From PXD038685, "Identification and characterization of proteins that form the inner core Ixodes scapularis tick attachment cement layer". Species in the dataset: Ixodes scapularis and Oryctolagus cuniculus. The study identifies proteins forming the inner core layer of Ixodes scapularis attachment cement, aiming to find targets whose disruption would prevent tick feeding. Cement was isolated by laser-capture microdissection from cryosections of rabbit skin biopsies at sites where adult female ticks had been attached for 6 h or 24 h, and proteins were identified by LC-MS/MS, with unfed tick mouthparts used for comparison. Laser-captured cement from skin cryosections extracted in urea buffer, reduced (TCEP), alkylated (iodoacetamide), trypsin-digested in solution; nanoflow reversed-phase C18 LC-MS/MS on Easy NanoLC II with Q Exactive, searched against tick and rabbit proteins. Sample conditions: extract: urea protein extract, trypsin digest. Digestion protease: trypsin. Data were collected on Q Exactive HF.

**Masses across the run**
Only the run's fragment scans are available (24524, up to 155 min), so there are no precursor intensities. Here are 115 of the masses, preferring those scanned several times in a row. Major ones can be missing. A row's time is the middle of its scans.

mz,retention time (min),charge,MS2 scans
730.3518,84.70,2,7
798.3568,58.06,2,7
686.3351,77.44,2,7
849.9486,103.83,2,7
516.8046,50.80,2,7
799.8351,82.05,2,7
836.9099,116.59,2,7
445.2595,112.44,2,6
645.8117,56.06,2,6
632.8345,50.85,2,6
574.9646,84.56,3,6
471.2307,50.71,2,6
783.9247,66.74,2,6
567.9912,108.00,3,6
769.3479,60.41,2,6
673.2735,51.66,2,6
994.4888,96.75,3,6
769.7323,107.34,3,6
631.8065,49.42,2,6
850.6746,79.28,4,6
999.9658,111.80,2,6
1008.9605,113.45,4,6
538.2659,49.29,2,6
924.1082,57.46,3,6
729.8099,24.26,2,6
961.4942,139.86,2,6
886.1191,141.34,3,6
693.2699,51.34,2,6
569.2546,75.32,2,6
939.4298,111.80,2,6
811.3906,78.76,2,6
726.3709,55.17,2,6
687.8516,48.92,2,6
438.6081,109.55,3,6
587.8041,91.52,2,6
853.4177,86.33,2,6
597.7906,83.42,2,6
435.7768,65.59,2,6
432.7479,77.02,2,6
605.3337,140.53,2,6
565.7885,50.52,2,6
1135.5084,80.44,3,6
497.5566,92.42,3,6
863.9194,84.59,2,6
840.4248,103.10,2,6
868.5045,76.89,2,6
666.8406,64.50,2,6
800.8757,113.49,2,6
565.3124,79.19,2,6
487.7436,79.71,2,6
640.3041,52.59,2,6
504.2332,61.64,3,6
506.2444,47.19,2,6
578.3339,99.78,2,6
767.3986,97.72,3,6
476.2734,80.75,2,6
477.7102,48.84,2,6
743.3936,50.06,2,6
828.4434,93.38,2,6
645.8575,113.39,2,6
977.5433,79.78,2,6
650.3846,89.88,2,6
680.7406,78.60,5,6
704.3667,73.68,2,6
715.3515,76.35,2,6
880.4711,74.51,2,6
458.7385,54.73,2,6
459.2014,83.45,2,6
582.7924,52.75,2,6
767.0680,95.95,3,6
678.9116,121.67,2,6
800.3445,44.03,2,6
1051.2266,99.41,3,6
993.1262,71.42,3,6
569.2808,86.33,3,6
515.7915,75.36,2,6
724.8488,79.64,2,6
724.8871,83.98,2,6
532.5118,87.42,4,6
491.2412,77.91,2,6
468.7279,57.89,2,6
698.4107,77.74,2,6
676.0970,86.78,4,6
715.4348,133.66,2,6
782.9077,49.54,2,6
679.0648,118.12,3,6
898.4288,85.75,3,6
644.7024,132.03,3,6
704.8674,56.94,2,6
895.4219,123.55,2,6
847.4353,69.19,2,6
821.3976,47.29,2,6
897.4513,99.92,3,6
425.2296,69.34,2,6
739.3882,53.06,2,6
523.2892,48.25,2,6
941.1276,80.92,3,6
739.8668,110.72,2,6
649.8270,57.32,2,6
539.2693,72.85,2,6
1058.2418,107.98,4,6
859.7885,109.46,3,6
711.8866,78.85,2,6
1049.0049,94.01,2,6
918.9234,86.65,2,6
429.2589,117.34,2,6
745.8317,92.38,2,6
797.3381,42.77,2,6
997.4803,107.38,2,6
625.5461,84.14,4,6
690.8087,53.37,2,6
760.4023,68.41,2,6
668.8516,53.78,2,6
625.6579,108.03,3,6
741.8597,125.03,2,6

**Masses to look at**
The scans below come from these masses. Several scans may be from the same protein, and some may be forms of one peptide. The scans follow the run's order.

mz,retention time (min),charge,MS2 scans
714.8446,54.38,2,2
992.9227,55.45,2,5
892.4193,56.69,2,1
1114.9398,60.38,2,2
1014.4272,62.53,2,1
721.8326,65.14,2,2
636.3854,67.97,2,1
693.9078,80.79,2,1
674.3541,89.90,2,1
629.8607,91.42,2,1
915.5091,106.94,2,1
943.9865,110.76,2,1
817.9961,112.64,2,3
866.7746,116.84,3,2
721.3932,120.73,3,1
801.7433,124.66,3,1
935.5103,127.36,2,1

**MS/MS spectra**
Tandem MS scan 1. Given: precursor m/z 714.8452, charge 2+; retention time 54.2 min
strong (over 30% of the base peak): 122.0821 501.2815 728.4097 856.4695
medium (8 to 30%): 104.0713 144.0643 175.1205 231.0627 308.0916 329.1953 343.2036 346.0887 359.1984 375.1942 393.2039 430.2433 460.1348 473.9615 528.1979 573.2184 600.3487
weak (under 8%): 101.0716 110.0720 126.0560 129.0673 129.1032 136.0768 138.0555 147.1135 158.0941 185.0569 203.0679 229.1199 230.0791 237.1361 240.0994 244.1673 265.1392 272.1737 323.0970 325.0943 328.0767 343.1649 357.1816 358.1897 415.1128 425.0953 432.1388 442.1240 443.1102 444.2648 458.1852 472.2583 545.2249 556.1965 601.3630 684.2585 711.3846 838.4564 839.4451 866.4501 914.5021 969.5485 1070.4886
Plausible peptides:
1. DDDNIQQVATGPR [very high]
From: Is6, putative (IscW_ISCW024249, B7PFA2)
Annotated peaks:
m/z 101.0716: Q immonium
m/z 158.0941: y1-NH3
m/z 175.1205: y1
m/z 203.0679: a2
m/z 230.0791: DN internal
m/z 231.0627: b2
m/z 272.1737: y2
m/z 328.0767: b3-H2O
m/z 329.1953: y3
m/z 343.1649: DNI internal
m/z 346.0887: b3
m/z 430.2433: y4
m/z 432.1388: a4
m/z 442.1240: b4-H2O
m/z 443.1102: b4-NH3
m/z 460.1348: b4
m/z 501.2815: y5
m/z 545.2249: a5
m/z 556.1965: b5-NH3
m/z 573.2184: b5
m/z 600.3487: y6
m/z 684.2585: b6-NH3
m/z 711.3846: y7-NH3
m/z 728.4097: y7
m/z 838.4564: y8-H2O
m/z 839.4451: y8-NH3
m/z 856.4695: y8
m/z 969.5485: y9

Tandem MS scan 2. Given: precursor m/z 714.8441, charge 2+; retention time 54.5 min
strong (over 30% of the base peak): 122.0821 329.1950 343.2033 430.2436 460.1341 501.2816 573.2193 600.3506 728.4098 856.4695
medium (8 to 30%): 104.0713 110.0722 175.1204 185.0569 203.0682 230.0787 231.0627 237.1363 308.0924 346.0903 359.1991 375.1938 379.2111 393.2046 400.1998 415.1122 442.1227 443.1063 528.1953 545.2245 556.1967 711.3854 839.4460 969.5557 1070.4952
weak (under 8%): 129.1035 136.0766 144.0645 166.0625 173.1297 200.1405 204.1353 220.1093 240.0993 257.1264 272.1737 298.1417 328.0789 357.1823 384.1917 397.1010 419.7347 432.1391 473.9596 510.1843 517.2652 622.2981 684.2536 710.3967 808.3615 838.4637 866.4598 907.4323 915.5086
The same precursor as scan 1 and at about the same time. Recurring here: scan 1's y2, y3, y4, y5, y6, y7, y8 and y9.
Plausible peptides:
1. DDDNIQQVATGPR [very high]
From: Is6, putative (IscW_ISCW024249, B7PFA2)
Annotated peaks:
m/z 175.1204: y1
m/z 203.0682: a2
m/z 230.0787: DN internal
m/z 231.0627: b2
m/z 257.1264: QQ internal
m/z 272.1737: y2
m/z 328.0789: b3-H2O
m/z 329.1950: y3
m/z 346.0903: b3
m/z 419.7347: y8-H2O++
m/z 430.2436: y4
m/z 432.1391: a4
m/z 442.1227: b4-H2O
m/z 443.1063: b4-NH3
m/z 460.1341: b4
m/z 501.2816: y5
m/z 545.2245: a5
m/z 556.1967: b5-NH3
m/z 573.2193: b5
m/z 600.3506: y6
m/z 684.2536: b6-NH3
m/z 710.3967: y7-H2O
m/z 711.3854: y7-NH3
m/z 728.4098: y7
m/z 838.4637: y8-H2O
m/z 839.4460: y8-NH3
m/z 856.4695: y8
m/z 969.5557: y9

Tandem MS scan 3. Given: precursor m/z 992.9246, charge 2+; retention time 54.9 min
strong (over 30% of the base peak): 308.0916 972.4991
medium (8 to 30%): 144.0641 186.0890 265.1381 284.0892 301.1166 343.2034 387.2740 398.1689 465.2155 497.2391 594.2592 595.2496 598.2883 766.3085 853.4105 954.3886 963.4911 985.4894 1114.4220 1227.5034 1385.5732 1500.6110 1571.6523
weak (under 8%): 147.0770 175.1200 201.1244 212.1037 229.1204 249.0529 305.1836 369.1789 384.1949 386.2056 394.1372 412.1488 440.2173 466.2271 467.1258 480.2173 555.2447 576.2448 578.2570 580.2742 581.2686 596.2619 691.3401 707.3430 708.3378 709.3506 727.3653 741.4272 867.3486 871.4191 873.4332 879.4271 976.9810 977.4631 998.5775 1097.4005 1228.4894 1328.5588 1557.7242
Plausible peptides:
1. GQDLADGTIC(+57.02)STGDEC(+57.02)ASK [very high]
From: Is6, putative (IscW_ISCW024249, B7PFA2)
Annotated peaks:
m/z 186.0890: b2
m/z 284.0892: b3-NH3
m/z 301.1166: b3
m/z 305.1836: y3
m/z 465.2155: y4
m/z 576.2448: y5-H2O
m/z 594.2592: y5
m/z 766.3085: y7
m/z 853.4105: b9-H2O
m/z 867.3486: y8
m/z 871.4191: b9
m/z 954.3886: y9
m/z 1097.4005: y10-NH3
m/z 1114.4220: y10
m/z 1227.5034: y11
m/z 1328.5588: y12
m/z 1385.5732: y13
m/z 1500.6110: y14
m/z 1571.6523: y15

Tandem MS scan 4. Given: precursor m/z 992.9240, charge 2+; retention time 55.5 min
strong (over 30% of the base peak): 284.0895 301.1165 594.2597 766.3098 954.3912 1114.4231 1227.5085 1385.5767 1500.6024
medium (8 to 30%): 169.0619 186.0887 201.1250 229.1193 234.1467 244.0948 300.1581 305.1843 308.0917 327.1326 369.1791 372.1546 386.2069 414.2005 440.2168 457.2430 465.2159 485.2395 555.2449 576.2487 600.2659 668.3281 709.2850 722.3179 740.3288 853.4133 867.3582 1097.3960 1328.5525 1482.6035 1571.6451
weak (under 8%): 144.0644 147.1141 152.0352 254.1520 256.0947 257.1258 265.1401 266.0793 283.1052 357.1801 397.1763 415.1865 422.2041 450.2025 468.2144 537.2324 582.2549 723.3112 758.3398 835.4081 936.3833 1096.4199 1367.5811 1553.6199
Same precursor as scan 3. Recurring here: that scan's y8, y9, y10, y11, y12, y13, y14 and y15.
Plausible peptides:
1. GQDLADGTIC(+57.02)STGDEC(+57.02)ASK [very high]
From: Is6, putative (IscW_ISCW024249, B7PFA2)
Annotated peaks:
m/z 147.1141: y1
m/z 169.0619: b2-NH3
m/z 186.0887: b2
m/z 201.1250: DL-CO internal
m/z 229.1193: DL internal
m/z 234.1467: y2
m/z 244.0948: QD internal
m/z 283.1052: b3-H2O
m/z 284.0895: b3-NH3
m/z 300.1581: DLA internal
m/z 301.1165: b3
m/z 305.1843: y3
m/z 357.1801: QDL internal
m/z 386.2069: a4
m/z 397.1763: b4-NH3
m/z 414.2005: b4
m/z 415.1865: DLAD internal
m/z 457.2430: a5
m/z 465.2159: y4
m/z 468.2144: b5-NH3
m/z 485.2395: b5
m/z 576.2487: y5-H2O
m/z 582.2549: b6-H2O
m/z 594.2597: y5
m/z 600.2659: b6
m/z 709.2850: y6
m/z 740.3288: b8-H2O
m/z 758.3398: b8
m/z 766.3098: y7
m/z 853.4133: b9-H2O
m/z 867.3582: y8
m/z 936.3833: y9-H2O
m/z 954.3912: y9
m/z 1096.4199: y10-H2O
m/z 1097.3960: y10-NH3
m/z 1114.4231: y10
m/z 1227.5085: y11
m/z 1328.5525: y12
m/z 1385.5767: y13
m/z 1482.6035: y14-H2O
m/z 1500.6024: y14
m/z 1553.6199: y15-H2O
m/z 1571.6451: y15

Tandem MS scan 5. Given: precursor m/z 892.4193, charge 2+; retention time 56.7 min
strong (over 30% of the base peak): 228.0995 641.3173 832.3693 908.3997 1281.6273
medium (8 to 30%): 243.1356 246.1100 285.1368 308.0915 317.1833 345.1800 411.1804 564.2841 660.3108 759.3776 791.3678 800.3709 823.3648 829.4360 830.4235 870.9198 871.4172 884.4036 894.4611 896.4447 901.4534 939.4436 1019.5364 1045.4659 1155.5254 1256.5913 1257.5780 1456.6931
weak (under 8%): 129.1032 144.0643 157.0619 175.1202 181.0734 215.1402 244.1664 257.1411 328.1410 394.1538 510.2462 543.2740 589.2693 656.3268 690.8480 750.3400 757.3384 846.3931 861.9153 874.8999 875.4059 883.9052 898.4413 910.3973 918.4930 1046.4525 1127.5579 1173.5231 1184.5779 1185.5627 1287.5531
Plausible peptides:
1. (+43.01)-HFTVTGSDGPAQC(+57.02)HVK [very low]
From: Is6, putative (IscW_ISCW024249, B7PFA2), if the peptide is right
Annotated peaks:
m/z 129.1032: y1-H2O
m/z 181.0734: b1
m/z 328.1410: b2
m/z 411.1804: b3-H2O
m/z 510.2462: b4-H2O
m/z 543.2740: y4
m/z 883.9052: p-NH3++
m/z 884.4036: p-NH3++ isotope
m/z 896.4447: y8
m/z 1155.5254: y11
m/z 1256.5913: y12
m/z 1456.6931: y14

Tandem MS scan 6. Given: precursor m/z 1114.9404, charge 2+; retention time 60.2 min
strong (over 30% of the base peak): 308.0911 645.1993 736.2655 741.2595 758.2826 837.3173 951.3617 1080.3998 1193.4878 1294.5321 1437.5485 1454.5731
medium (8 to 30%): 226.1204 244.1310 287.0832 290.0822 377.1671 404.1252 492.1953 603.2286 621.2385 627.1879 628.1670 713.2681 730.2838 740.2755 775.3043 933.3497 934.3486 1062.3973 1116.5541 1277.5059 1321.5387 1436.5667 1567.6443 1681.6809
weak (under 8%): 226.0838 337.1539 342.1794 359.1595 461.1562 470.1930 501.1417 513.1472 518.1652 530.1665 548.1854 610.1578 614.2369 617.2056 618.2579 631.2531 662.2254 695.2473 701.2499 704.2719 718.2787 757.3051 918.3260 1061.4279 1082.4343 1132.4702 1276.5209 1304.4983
Plausible peptides:
1. GSC(+57.02)ENNIC(+57.02)TLENTDEDKDD [very high]
From: Is6, putative (IscW_ISCW024249, B7PFA2)
Annotated peaks:
m/z 244.1310: DK internal
m/z 287.0832: b3-H2O
m/z 290.0822: C(+57.02)E internal
m/z 342.1794: NNI internal
m/z 359.1595: y3-H2O
m/z 377.1671: y3
m/z 404.1252: C(+57.02)EN internal
m/z 461.1562: TDED internal
m/z 492.1953: y4
m/z 518.1652: C(+57.02)ENN internal
m/z 530.1665: b5-H2O
m/z 548.1854: b5
m/z 603.2286: y5-H2O
m/z 621.2385: y5
m/z 645.1993: b6-NH3
m/z 662.2254: b6
m/z 736.2655: y6
m/z 757.3051: b7-H2O
m/z 758.2826: b7-NH3
m/z 775.3043: b7
m/z 837.3173: y7
m/z 918.3260: b8-NH3
m/z 933.3497: y8-H2O
m/z 951.3617: y8
m/z 1062.3973: y9-H2O
m/z 1080.3998: y9
m/z 1193.4878: y10
m/z 1276.5209: y11-H2O
m/z 1277.5059: y11-NH3
m/z 1294.5321: y11
m/z 1436.5667: y12-H2O
m/z 1437.5485: y12-NH3
m/z 1454.5731: y12
m/z 1567.6443: y13
m/z 1681.6809: y14

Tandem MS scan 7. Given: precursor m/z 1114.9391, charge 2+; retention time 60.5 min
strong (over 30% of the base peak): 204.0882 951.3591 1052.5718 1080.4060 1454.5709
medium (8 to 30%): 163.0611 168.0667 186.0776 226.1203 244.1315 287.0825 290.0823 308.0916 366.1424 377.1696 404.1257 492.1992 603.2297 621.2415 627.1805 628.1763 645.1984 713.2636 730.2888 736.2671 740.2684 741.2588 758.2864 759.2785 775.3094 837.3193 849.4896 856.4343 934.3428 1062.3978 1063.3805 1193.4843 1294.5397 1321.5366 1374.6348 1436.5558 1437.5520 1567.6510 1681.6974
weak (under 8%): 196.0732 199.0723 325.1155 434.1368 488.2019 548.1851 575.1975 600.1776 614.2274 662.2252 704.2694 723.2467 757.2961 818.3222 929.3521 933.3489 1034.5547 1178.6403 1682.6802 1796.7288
The same precursor as scan 6 and at about the same time. Shared peaks include scan 6's y7, y8, y9, y10, y11, y12, y13 and y14.
Plausible peptides:
1. GSC(+57.02)ENNIC(+57.02)TLENTDEDKDD [very high]
From: Is6, putative (IscW_ISCW024249, B7PFA2)
Annotated peaks:
m/z 244.1315: DK internal
m/z 287.0825: b3-H2O
m/z 290.0823: C(+57.02)E internal
m/z 377.1696: y3
m/z 404.1257: C(+57.02)EN internal
m/z 434.1368: b4
m/z 488.2019: DEDK internal
m/z 492.1992: y4
m/z 548.1851: b5
m/z 603.2297: y5-H2O
m/z 621.2415: y5
m/z 645.1984: b6-NH3
m/z 662.2252: b6
m/z 736.2671: y6
m/z 757.2961: b7-H2O
m/z 758.2864: b7-NH3
m/z 775.3094: b7
m/z 837.3193: y7
m/z 933.3489: y8-H2O
m/z 934.3428: y8-NH3
m/z 951.3591: y8
m/z 1062.3978: y9-H2O
m/z 1063.3805: y9-NH3
m/z 1080.4060: y9
m/z 1193.4843: y10
m/z 1294.5397: y11
m/z 1436.5558: y12-H2O
m/z 1437.5520: y12-NH3
m/z 1454.5709: y12
m/z 1567.6510: y13
m/z 1681.6974: y14

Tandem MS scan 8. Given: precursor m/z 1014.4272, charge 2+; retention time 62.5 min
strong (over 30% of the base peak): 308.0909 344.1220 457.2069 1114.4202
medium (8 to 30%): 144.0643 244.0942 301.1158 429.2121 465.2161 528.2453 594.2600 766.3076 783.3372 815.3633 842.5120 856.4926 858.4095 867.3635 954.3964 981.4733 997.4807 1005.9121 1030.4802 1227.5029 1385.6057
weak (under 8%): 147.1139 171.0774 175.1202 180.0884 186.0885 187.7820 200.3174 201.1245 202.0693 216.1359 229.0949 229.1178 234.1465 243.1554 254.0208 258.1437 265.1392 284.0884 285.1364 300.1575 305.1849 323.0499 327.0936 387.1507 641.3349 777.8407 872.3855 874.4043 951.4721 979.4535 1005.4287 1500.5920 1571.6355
Against scan 3, the neutral mass is about 43.01 Da heavier. Recurring here: that scan's y5, y7, y8, y9, y10, y11, y14 and y15. Moved by the same mass: that scan's b2 to 229.0949, b3 to 344.1220.
Plausible peptides:
1. (+43.01)-GQDLADGTIC(+57.02)STGDEC(+57.02)ASK [high]
From: Is6, putative (IscW_ISCW024249, B7PFA2)
Annotated peaks:
m/z 147.1139: y1
m/z 201.1245: DL-CO internal
m/z 216.1359: y2-H2O
m/z 229.0949: b2
m/z 229.1178: DL internal
m/z 234.1465: y2
m/z 244.0942: QD internal
m/z 300.1575: DLA internal
m/z 305.1849: y3
m/z 327.0936: b3-NH3
m/z 344.1220: b3
m/z 429.2121: a4
m/z 457.2069: b4
m/z 465.2161: y4
m/z 528.2453: b5
m/z 594.2600: y5
m/z 766.3076: y7
m/z 783.3372: b8-H2O
m/z 867.3635: y8
m/z 954.3964: y9
m/z 1005.4287: p-H2O++
m/z 1005.9121: p-NH3++
m/z 1114.4202: y10
m/z 1227.5029: y11
m/z 1500.5920: y14
m/z 1571.6355: y15

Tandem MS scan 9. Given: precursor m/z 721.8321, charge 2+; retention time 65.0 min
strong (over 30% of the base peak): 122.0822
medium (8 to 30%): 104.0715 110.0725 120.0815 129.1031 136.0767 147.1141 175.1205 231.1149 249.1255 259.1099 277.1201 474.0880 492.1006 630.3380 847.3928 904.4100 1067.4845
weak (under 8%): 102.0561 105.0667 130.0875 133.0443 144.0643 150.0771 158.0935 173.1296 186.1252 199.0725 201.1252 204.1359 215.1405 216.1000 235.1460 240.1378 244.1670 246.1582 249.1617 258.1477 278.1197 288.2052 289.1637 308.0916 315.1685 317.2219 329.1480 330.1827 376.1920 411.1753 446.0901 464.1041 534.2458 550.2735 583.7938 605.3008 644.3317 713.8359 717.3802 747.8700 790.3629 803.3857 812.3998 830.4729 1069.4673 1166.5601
Plausible peptides:
1. EFVYGGC(+57.02)GGNLNR [very high]
From: Kunitz domain protein, putative (IscW_ISCW024350, B7PN65)
Annotated peaks:
m/z 102.0561: a1
m/z 120.0815: F immonium
m/z 133.0443: C(cam) immonium
m/z 136.0767: Y immonium
m/z 158.0935: y1-NH3
m/z 175.1205: y1
m/z 249.1255: a2
m/z 259.1099: b2-H2O
m/z 277.1201: b2
m/z 289.1637: y2
m/z 376.1920: b3
m/z 534.2458: y10++
m/z 630.3380: y6
m/z 790.3629: y7
m/z 847.3928: y8
m/z 904.4100: y9
m/z 1067.4845: y10
m/z 1166.5601: y11

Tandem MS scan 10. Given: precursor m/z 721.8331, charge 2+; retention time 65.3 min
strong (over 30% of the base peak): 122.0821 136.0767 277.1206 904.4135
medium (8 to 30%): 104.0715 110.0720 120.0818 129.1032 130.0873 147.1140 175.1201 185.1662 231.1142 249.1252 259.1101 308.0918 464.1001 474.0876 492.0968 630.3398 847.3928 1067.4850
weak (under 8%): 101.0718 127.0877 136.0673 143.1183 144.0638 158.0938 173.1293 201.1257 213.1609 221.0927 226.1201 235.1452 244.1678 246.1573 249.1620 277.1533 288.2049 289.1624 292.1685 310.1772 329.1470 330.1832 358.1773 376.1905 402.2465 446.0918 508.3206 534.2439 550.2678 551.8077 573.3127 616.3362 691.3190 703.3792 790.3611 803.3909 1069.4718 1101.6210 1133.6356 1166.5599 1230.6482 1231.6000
The same precursor as scan 9 and at about the same time. Recurring here: that scan's y2, y6, y7, y8, y9, y10, y10++ and y11.
Plausible peptides:
1. EFVYGGC(+57.02)GGNLNR [very high]
From: Kunitz domain protein, putative (IscW_ISCW024350, B7PN65)
Annotated peaks:
m/z 120.0818: F immonium
m/z 136.0767: Y immonium
m/z 158.0938: y1-NH3
m/z 175.1201: y1
m/z 221.0927: YG internal
m/z 249.1252: a2
m/z 259.1101: b2-H2O
m/z 277.1206: b2
m/z 289.1624: y2
m/z 358.1773: b3-H2O
m/z 376.1905: b3
m/z 402.2465: y3
m/z 534.2439: y10++
m/z 573.3127: y5
m/z 630.3398: y6
m/z 790.3611: y7
m/z 847.3928: y8
m/z 904.4135: y9
m/z 1067.4850: y10
m/z 1166.5599: y11

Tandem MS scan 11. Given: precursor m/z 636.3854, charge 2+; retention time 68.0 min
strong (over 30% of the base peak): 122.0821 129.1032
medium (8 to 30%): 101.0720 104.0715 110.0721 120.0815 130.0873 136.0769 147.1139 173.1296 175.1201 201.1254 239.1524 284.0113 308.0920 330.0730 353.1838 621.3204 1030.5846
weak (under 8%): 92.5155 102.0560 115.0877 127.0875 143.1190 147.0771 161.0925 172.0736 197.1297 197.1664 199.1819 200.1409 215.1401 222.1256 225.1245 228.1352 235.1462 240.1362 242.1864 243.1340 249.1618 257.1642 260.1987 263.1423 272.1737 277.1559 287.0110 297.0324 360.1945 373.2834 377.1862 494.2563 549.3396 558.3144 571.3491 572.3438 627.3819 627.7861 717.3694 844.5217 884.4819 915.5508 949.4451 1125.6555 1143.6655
Plausible peptides:
1. KLDAVEKDLLK [very high]
From: a variant or close relative of Oligomycin sensitivity conferral protein (A0A4D5RNJ0)
Annotated peaks:
m/z 102.0560: E immonium
m/z 129.1032: y1-H2O
m/z 130.0873: y1-NH3
m/z 147.1139: y1
m/z 242.1864: b2
m/z 260.1987: y2
m/z 373.2834: y3
m/z 572.3438: y10++
m/z 627.3819: p-H2O++
m/z 844.5217: y7
m/z 915.5508: y8
m/z 1030.5846: y9
m/z 1125.6555: b10
m/z 1143.6655: y10

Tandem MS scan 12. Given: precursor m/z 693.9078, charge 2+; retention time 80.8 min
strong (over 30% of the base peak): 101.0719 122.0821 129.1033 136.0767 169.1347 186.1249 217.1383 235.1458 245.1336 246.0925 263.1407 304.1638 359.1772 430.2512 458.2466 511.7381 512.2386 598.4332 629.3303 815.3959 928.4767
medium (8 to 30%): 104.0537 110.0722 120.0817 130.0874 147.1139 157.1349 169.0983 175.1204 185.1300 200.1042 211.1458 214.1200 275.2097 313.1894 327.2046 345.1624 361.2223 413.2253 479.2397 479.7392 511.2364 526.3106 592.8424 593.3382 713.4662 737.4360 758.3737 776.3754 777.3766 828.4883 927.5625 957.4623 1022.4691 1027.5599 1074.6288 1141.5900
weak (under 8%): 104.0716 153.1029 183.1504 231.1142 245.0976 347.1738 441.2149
Plausible peptides:
1. LAQFVDDPLIKK [very high]
From: Oligomycin sensitivity conferral protein (A0A4D5RNJ0)
Annotated peaks:
m/z 101.0719: Q immonium
m/z 120.0817: F immonium
m/z 129.1033: y1-H2O
m/z 130.0874: y1-NH3
m/z 147.1139: y1
m/z 157.1349: a2
m/z 185.1300: b2
m/z 275.2097: y2
m/z 313.1894: b3
m/z 592.8424: y10-H2O++
m/z 593.3382: y10-NH3++
m/z 598.4332: y5
m/z 713.4662: y6
m/z 828.4883: y7
m/z 927.5625: y8
m/z 1074.6288: y9

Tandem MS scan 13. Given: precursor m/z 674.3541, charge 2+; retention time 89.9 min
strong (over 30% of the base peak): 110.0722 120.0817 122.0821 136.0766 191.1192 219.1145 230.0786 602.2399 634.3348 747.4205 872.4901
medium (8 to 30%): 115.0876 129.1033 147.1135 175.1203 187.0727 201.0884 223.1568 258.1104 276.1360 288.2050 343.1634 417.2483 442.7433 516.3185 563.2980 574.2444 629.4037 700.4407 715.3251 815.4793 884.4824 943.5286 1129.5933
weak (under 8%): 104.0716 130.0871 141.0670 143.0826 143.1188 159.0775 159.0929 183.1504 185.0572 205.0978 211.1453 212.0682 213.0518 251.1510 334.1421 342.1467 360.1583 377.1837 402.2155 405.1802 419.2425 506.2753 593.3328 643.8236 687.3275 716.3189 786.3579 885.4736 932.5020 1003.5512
Plausible peptides:
1. AFGEAGDALVELR [very high]
From: Prohibitin (A0A4D5RRA9)
Annotated peaks:
m/z 120.0817: F immonium
m/z 175.1203: y1
m/z 191.1192: a2
m/z 219.1145: b2
m/z 258.1104: GEA internal
m/z 276.1360: b3
m/z 288.2050: y2
m/z 334.1421: FGE internal
m/z 377.1837: a4
m/z 405.1802: b4
m/z 417.2483: y3
m/z 516.3185: y4
m/z 629.4037: y5
m/z 700.4407: y6
m/z 872.4901: y8
m/z 943.5286: y9
m/z 1129.5933: y11

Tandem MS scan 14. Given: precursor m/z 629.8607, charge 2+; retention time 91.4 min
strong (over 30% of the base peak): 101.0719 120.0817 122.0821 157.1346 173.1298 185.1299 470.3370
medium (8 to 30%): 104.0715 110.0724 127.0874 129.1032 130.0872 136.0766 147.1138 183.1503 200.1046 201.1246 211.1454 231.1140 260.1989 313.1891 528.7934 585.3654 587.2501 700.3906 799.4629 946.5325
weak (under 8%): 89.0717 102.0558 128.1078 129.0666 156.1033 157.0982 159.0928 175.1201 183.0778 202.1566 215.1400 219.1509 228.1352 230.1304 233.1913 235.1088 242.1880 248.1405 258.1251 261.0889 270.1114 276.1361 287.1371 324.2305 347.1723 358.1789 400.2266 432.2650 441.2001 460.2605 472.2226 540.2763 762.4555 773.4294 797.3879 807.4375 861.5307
Compared with scan 12, this peptide measures about 128.09 Da lighter. The peaks in common include scan 12's b2, b3 and y1. Moved by the same mass: that scan's y5 to 470.3370 (y4 here), y6 to 585.3654 (y5 here), y7 to 700.3906 (y6 here), y8 to 799.4629 (y7 here), y9 to 946.5325 (y8 here).
Plausible peptides:
1. LAQFVDDPLIK [very high]
From: Oligomycin sensitivity conferral protein (A0A4D5RNJ0)
Annotated peaks:
m/z 101.0719: Q immonium
m/z 120.0817: F immonium
m/z 129.1032: y1-H2O
m/z 130.0872: y1-NH3
m/z 147.1138: y1
m/z 157.1346: a2
m/z 183.1503: PL-CO internal
m/z 185.1299: b2
m/z 200.1046: AQ internal
m/z 211.1454: PL internal
m/z 242.1880: y2-H2O
m/z 248.1405: QF-CO internal
m/z 260.1989: y2
m/z 276.1361: QF internal
m/z 313.1891: b3
m/z 324.2305: PLI internal
m/z 347.1723: AQF internal
m/z 432.2650: a4
m/z 441.2001: DDPL internal
m/z 460.2605: b4
m/z 470.3370: y4
m/z 528.7934: y9-H2O++
m/z 585.3654: y5
m/z 700.3906: y6
m/z 799.4629: y7
m/z 946.5325: y8

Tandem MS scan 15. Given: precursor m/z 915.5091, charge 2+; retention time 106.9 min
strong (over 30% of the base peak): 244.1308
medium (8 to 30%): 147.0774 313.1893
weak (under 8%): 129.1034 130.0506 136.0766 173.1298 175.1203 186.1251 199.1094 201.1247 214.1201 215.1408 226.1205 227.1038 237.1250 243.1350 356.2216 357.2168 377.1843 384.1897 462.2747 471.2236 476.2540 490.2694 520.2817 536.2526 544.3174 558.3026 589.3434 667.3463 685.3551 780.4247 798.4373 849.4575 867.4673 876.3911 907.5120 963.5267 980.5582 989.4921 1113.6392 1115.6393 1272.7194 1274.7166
Plausible peptides:
1. NVVYLPTGQSTLLSLPQ [high]
From: Prohibitin (A0A4D5RRA9)
Annotated peaks:
m/z 130.0506: y1-NH3
m/z 136.0766: Y immonium
m/z 147.0774: y1
m/z 173.1298: LS-CO internal
m/z 186.1251: a2
m/z 199.1094: PT internal
m/z 201.1247: LS internal
m/z 214.1201: b2
m/z 215.1408: TL internal
m/z 226.1205: y2-H2O
m/z 227.1038: y2-NH3
m/z 244.1308: y2
m/z 313.1893: b3
m/z 357.2168: y3
m/z 384.1897: PTGQ internal
m/z 471.2236: PTGQS internal
m/z 476.2540: b4
m/z 589.3434: b5

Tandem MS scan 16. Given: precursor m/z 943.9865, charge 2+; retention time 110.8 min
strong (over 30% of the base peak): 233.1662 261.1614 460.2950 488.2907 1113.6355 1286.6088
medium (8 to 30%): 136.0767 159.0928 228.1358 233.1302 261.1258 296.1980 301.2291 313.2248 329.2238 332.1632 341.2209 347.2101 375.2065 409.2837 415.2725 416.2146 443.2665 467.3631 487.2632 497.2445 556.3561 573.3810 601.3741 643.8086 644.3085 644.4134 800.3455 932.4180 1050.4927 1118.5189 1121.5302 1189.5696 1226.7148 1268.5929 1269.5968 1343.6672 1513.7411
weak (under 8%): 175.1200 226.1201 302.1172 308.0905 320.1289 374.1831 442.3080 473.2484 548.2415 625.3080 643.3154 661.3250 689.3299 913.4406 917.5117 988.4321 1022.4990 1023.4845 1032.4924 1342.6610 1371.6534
Plausible peptides:
1. IFLGGLPASVNESDLHAF [high]
From: Putative splicing factor (A0A4D5RQV1)
Annotated peaks:
m/z 228.1358: LGG internal
m/z 233.1662: a2
m/z 261.1614: b2
m/z 341.2209: LGGL internal
m/z 374.1831: y3
m/z 375.2065: FLGG internal
m/z 460.2950: a5
m/z 488.2907: b5
m/z 573.3810: a6
m/z 601.3741: b6
m/z 643.8086: y12++
m/z 644.3085: y12++ isotope
m/z 689.3299: y6
m/z 932.4180: y8
m/z 1118.5189: y10
m/z 1268.5929: y12-H2O
m/z 1269.5968: y12-H2O isotope
m/z 1286.6088: y12
m/z 1513.7411: y15

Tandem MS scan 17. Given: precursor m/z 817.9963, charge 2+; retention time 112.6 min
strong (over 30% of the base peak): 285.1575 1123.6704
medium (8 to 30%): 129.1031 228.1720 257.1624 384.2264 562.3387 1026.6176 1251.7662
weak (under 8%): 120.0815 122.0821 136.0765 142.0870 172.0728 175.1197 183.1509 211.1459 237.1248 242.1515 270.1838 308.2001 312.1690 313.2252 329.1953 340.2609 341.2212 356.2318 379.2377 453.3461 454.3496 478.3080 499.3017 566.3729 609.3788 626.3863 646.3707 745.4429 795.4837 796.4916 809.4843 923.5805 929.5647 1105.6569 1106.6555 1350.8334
Plausible peptides:
1. (+43.01)-AGLVKPPLAVFGIPGR [high]
From: Oligomycin sensitivity conferral protein (A0A4D5RNJ0)
Annotated peaks:
m/z 120.0815: F immonium
m/z 172.0728: b2
m/z 175.1197: y1
m/z 183.1509: PL-CO internal
m/z 211.1459: PL internal
m/z 228.1720: VK internal
m/z 257.1624: a3
m/z 270.1838: GLV internal
m/z 285.1575: b3
m/z 308.2001: PPL internal
m/z 312.1690: y3-NH3
m/z 329.1953: y3
m/z 356.2318: a4
m/z 379.2377: PPLA internal
m/z 384.2264: b4
m/z 478.3080: PPLAV internal
m/z 499.3017: y5
m/z 562.3387: y11++
m/z 609.3788: b6
m/z 626.3863: y12++
m/z 646.3707: y6
m/z 745.4429: y7
m/z 809.4843: p-NH3++
m/z 929.5647: y9
m/z 1026.6176: y10
m/z 1123.6704: y11
m/z 1251.7662: y12
m/z 1350.8334: y13

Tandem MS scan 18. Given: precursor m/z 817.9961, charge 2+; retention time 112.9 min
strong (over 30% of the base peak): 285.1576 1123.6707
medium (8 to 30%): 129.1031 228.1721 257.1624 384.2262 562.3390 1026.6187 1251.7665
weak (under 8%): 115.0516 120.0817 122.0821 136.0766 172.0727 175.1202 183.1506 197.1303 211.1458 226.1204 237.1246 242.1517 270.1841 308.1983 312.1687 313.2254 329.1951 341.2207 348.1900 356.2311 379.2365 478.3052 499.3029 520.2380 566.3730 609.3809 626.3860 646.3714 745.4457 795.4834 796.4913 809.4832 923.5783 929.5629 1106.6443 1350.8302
The same precursor as scan 17 and at about the same time. Shared peaks include scan 17's y7, y9, y10, y11, y11++, y12, y12++ and y13.
Plausible peptides:
1. (+43.01)-AGLVKPPLAVFGIPGR [high]
From: Oligomycin sensitivity conferral protein (A0A4D5RNJ0)
Annotated peaks:
m/z 115.0516: b1
m/z 120.0817: F immonium
m/z 172.0727: b2
m/z 175.1202: y1
m/z 183.1506: PL-CO internal
m/z 211.1458: PL internal
m/z 228.1721: VK internal
m/z 257.1624: a3
m/z 270.1841: GLV internal
m/z 285.1576: b3
m/z 308.1983: PPL internal
m/z 312.1687: y3-NH3
m/z 329.1951: y3
m/z 356.2311: a4
m/z 379.2365: PPLA internal
m/z 384.2262: b4
m/z 478.3052: PPLAV internal
m/z 499.3029: y5
m/z 562.3390: y11++
m/z 609.3809: b6
m/z 626.3860: y12++
m/z 646.3714: y6
m/z 745.4457: y7
m/z 809.4832: p-NH3++
m/z 929.5629: y9
m/z 1026.6187: y10
m/z 1106.6443: y11-NH3
m/z 1123.6707: y11
m/z 1251.7665: y12
m/z 1350.8302: y13

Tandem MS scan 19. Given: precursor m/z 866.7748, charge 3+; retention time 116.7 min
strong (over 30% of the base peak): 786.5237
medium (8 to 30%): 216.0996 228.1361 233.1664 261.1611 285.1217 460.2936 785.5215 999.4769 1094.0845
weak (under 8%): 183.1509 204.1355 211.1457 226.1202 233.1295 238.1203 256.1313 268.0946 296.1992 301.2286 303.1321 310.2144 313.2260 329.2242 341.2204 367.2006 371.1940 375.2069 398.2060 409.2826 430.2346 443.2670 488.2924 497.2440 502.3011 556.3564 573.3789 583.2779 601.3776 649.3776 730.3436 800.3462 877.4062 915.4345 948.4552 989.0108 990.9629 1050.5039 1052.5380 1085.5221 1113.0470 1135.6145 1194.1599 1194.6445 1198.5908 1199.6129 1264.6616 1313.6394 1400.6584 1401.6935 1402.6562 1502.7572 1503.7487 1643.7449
Compared with scan 16, the neutral mass is about 711.34 Da heavier. Recurring here: scan 16's b2, b5 and b6. Shifted by that mass, divided by the ion's charge: that scan's y3 to 1085.5221 (y9 here), y6 to 1400.6584 (y12 here), y8 to 1643.7449 (y14 here), y12++ to 999.4769 (y18++ here).
Plausible peptides:
1. IFLGGLPASVNESDLHAFFSEYGK [very high]
From: Putative splicing factor (A0A4D5RQV1)
Annotated peaks:
m/z 204.1355: y2
m/z 228.1361: LGG internal
m/z 233.1664: a2
m/z 238.1203: PAS-H2O internal
m/z 256.1313: PAS internal
m/z 261.1611: b2
m/z 341.2204: LGGL internal
m/z 367.2006: y3
m/z 375.2069: FLGG internal
m/z 460.2936: a5
m/z 488.2924: b5
m/z 573.3789: a6
m/z 583.2779: y5
m/z 601.3776: b6
m/z 730.3436: y6
m/z 877.4062: y7
m/z 915.4345: y16++
m/z 948.4552: y8
m/z 990.9629: y18-NH3++
m/z 999.4769: y18++
m/z 1085.5221: y9
m/z 1113.0470: y21++
m/z 1198.5908: y10
m/z 1313.6394: y11
m/z 1400.6584: y12
m/z 1643.7449: y14

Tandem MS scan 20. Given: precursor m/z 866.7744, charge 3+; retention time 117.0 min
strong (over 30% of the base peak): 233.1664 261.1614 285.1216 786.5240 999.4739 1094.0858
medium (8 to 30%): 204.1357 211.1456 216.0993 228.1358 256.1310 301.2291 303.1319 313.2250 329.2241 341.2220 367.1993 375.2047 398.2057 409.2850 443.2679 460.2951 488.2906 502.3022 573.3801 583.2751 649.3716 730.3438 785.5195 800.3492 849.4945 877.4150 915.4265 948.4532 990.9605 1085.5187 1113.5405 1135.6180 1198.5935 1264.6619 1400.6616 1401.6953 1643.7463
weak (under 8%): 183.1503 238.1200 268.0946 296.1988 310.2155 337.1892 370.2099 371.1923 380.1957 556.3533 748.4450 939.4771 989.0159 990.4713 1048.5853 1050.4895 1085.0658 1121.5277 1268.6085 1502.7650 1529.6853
The same precursor as scan 19 and at about the same time. Recurring here: scan 19's y7, y8, y9, y10, y12, y14, y16++ and y18++.
Plausible peptides:
1. IFLGGLPASVNESDLHAFFSEYGK [very high]
From: Putative splicing factor (A0A4D5RQV1)
Annotated peaks:
m/z 204.1357: y2
m/z 228.1358: LGG internal
m/z 233.1664: a2
m/z 238.1200: PAS-H2O internal
m/z 256.1310: PAS internal
m/z 261.1614: b2
m/z 341.2220: LGGL internal
m/z 367.1993: y3
m/z 375.2047: FLGG internal
m/z 460.2951: a5
m/z 488.2906: b5
m/z 583.2751: y5
m/z 730.3438: y6
m/z 877.4150: y7
m/z 915.4265: y16++
m/z 948.4532: y8
m/z 990.4713: y18-H2O++
m/z 990.9605: y18-NH3++
m/z 999.4739: y18++
m/z 1085.5187: y9
m/z 1198.5935: y10
m/z 1400.6616: y12
m/z 1643.7463: y14

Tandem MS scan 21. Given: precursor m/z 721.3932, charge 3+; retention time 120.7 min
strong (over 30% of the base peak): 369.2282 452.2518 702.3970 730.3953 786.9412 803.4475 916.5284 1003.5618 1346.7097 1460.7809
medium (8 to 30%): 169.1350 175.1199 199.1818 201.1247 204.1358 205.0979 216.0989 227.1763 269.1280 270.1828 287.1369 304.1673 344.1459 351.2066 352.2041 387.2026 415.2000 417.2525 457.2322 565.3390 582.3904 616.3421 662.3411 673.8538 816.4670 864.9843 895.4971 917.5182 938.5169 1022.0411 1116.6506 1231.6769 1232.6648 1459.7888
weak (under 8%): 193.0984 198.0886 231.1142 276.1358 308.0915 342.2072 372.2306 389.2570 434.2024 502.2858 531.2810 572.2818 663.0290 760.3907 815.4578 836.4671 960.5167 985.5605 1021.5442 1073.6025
Plausible peptides:
1. ASQFGVILDDISITHLTFGK [very high]
From: Prohibitin (A0A4D5RRA9)
Annotated peaks:
m/z 198.0886: SQ-H2O internal
m/z 199.1818: IL-CO internal
m/z 201.1247: IS internal
m/z 204.1358: y2
m/z 205.0979: FG internal
m/z 216.0989: SQ internal
m/z 227.1763: IL internal
m/z 269.1280: b3-H2O
m/z 270.1828: GVI internal
m/z 276.1358: QF internal
m/z 287.1369: b3
m/z 304.1673: FGV internal
m/z 342.2072: ILD internal
m/z 344.1459: LDD internal
m/z 351.2066: y3
m/z 417.2525: FGVI internal
m/z 434.2024: b4
m/z 452.2518: y4
m/z 457.2322: ILDD internal
m/z 502.2858: y9++
m/z 565.3390: y5
m/z 572.2818: b6-H2O
m/z 616.3421: y11++
m/z 673.8538: y12++
m/z 702.3970: y6
m/z 730.3953: y13++
m/z 786.9412: y14++
m/z 803.4475: y7
m/z 816.4670: b8
m/z 836.4671: y15++
m/z 864.9843: y16++
m/z 916.5284: y8
m/z 938.5169: y17++
m/z 985.5605: y9-H2O
m/z 1003.5618: y9
m/z 1116.6506: y10
m/z 1231.6769: y11
m/z 1346.7097: y12
m/z 1459.7888: y13
m/z 1460.7809: b14

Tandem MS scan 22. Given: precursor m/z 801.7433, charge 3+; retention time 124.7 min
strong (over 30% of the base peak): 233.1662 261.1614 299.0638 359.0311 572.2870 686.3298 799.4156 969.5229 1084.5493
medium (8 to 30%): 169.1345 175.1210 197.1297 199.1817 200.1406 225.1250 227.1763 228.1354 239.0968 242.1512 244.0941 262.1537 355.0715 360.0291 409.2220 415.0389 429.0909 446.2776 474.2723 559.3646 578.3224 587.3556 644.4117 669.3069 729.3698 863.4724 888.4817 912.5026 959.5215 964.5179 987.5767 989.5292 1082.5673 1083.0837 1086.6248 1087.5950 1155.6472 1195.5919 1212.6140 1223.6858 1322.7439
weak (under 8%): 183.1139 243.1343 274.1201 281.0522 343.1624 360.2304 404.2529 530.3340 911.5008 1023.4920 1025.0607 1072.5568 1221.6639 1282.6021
Plausible peptides:
1. IFVGGLSWETTQDGLLNYFSR [very high]
From: Putative splicing factor (A0A4D5RQV1)
Annotated peaks:
m/z 175.1210: y1
m/z 199.1817: LL-CO internal
m/z 200.1406: LN-CO internal
m/z 227.1763: LL internal
m/z 228.1354: LN internal
m/z 233.1662: a2
m/z 244.0941: QD internal
m/z 261.1614: b2
m/z 262.1537: y2
m/z 274.1201: SW internal
m/z 360.2304: b3
m/z 409.2220: y3
m/z 446.2776: a5
m/z 474.2723: b5
m/z 559.3646: a6
m/z 572.2870: y4
m/z 587.3556: b6
m/z 669.3069: y5-NH3
m/z 686.3298: y5
m/z 799.4156: y6
m/z 912.5026: y7
m/z 969.5229: y8
m/z 1072.5568: b10-H2O
m/z 1084.5493: y9
m/z 1195.5919: y10-NH3
m/z 1212.6140: y10

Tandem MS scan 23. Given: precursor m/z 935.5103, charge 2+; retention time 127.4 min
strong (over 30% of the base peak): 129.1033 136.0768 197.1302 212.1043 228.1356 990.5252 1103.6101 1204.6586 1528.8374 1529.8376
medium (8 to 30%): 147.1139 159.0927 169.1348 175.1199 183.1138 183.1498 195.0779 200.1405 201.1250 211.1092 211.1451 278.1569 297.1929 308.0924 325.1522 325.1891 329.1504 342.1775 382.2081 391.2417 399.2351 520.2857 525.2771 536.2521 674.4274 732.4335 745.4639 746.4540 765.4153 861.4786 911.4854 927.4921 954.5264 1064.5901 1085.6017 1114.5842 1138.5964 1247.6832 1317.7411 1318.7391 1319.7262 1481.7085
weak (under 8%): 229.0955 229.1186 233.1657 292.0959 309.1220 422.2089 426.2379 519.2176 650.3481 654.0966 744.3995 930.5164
Plausible peptides:
1. LNNPNITLEELVELMK [very high]
From: carbonyl reductase (NADPH) (A0A4D5RNX9)
Annotated peaks:
m/z 129.1033: y1-H2O
m/z 147.1139: y1
m/z 200.1405: a2
m/z 201.1250: VE-CO internal
m/z 211.1092: b2-NH3
m/z 212.1043: NP internal
m/z 228.1356: b2
m/z 229.0955: NN internal
m/z 229.1186: VE internal
m/z 278.1569: y2
m/z 325.1522: b3-NH3
m/z 325.1891: PNI internal
m/z 342.1775: b3
m/z 391.2417: y3
m/z 422.2089: b4-NH3
m/z 426.2379: PNIT internal
m/z 520.2857: y4
m/z 536.2521: b5-NH3
m/z 732.4335: y6
m/z 861.4786: y7
m/z 990.5252: y8
m/z 1085.6017: y9-H2O
m/z 1103.6101: y9
m/z 1138.5964: b10
m/z 1204.6586: y10
m/z 1317.7411: y11
m/z 1318.7391: y11 isotope
m/z 1528.8374: y13
m/z 1529.8376: y13 isotope

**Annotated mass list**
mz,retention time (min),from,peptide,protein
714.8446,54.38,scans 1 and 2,DDDNIQQVATGPR,"Is6, putative (B7PFA2)"
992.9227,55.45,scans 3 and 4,GQDLADGTIC(+57.02)STGDEC(+57.02)ASK,"Is6, putative (B7PFA2)"
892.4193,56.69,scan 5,(+43.01)-HFTVTGSDGPAQC(+57.02)HVK (only a guess),"Is6, putative (B7PFA2), if the peptide is right"
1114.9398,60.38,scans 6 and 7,GSC(+57.02)ENNIC(+57.02)TLENTDEDKDD,"Is6, putative (B7PFA2)"
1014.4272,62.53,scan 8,(+43.01)-GQDLADGTIC(+57.02)STGDEC(+57.02)ASK,"Is6, putative (B7PFA2)"
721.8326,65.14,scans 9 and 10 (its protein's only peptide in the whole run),EFVYGGC(+57.02)GGNLNR,"Kunitz domain protein, putative (B7PN65) (rests on one peptide)"
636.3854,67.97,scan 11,KLDAVEKDLLK,a variant or close relative of Oligomycin sensitivity conferral protein (A0A4D5RNJ0)
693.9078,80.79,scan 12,LAQFVDDPLIKK,Oligomycin sensitivity conferral protein (A0A4D5RNJ0)
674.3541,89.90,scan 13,AFGEAGDALVELR,Prohibitin (A0A4D5RRA9)
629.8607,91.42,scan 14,LAQFVDDPLIK,Oligomycin sensitivity conferral protein (A0A4D5RNJ0)
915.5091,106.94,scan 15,NVVYLPTGQSTLLSLPQ,Prohibitin (A0A4D5RRA9)
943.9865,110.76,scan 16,IFLGGLPASVNESDLHAF,Putative splicing factor (A0A4D5RQV1)
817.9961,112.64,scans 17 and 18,(+43.01)-AGLVKPPLAVFGIPGR,Oligomycin sensitivity conferral protein (A0A4D5RNJ0)
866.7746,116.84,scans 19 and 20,IFLGGLPASVNESDLHAFFSEYGK,Putative splicing factor (A0A4D5RQV1)
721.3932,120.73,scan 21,ASQFGVILDDISITHLTFGK,Prohibitin (A0A4D5RRA9)
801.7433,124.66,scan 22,IFVGGLSWETTQDGLLNYFSR,Putative splicing factor (A0A4D5RQV1)
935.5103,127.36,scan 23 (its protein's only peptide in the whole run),LNNPNITLEELVELMK,carbonyl reductase (NADPH) (A0A4D5RNX9) (rests on one peptide)

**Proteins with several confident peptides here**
- Scans 1, 2, 3, 4, 6, 7 and 8: 3 peptides of Is6, putative (IscW_ISCW024249, B7PFA2). These scans cover residues 20-51 and 97-115 of its 115 residues. Scan 5 may belong here too.
- Scans 11, 12, 14, 17 and 18: 4 peptides of Oligomycin sensitivity conferral protein (A0A4D5RNJ0) or of its close relatives.
- Scans 13, 15 and 21: 3 peptides of Prohibitin (A0A4D5RRA9). These scans cover residues 158-177, 227-239 and 256-272 of its 272 residues.
- Scans 16, 19, 20 and 22: 3 peptides of Putative splicing factor (A0A4D5RQV1). These scans cover residues 12-32 and 117-140 of its 311 residues.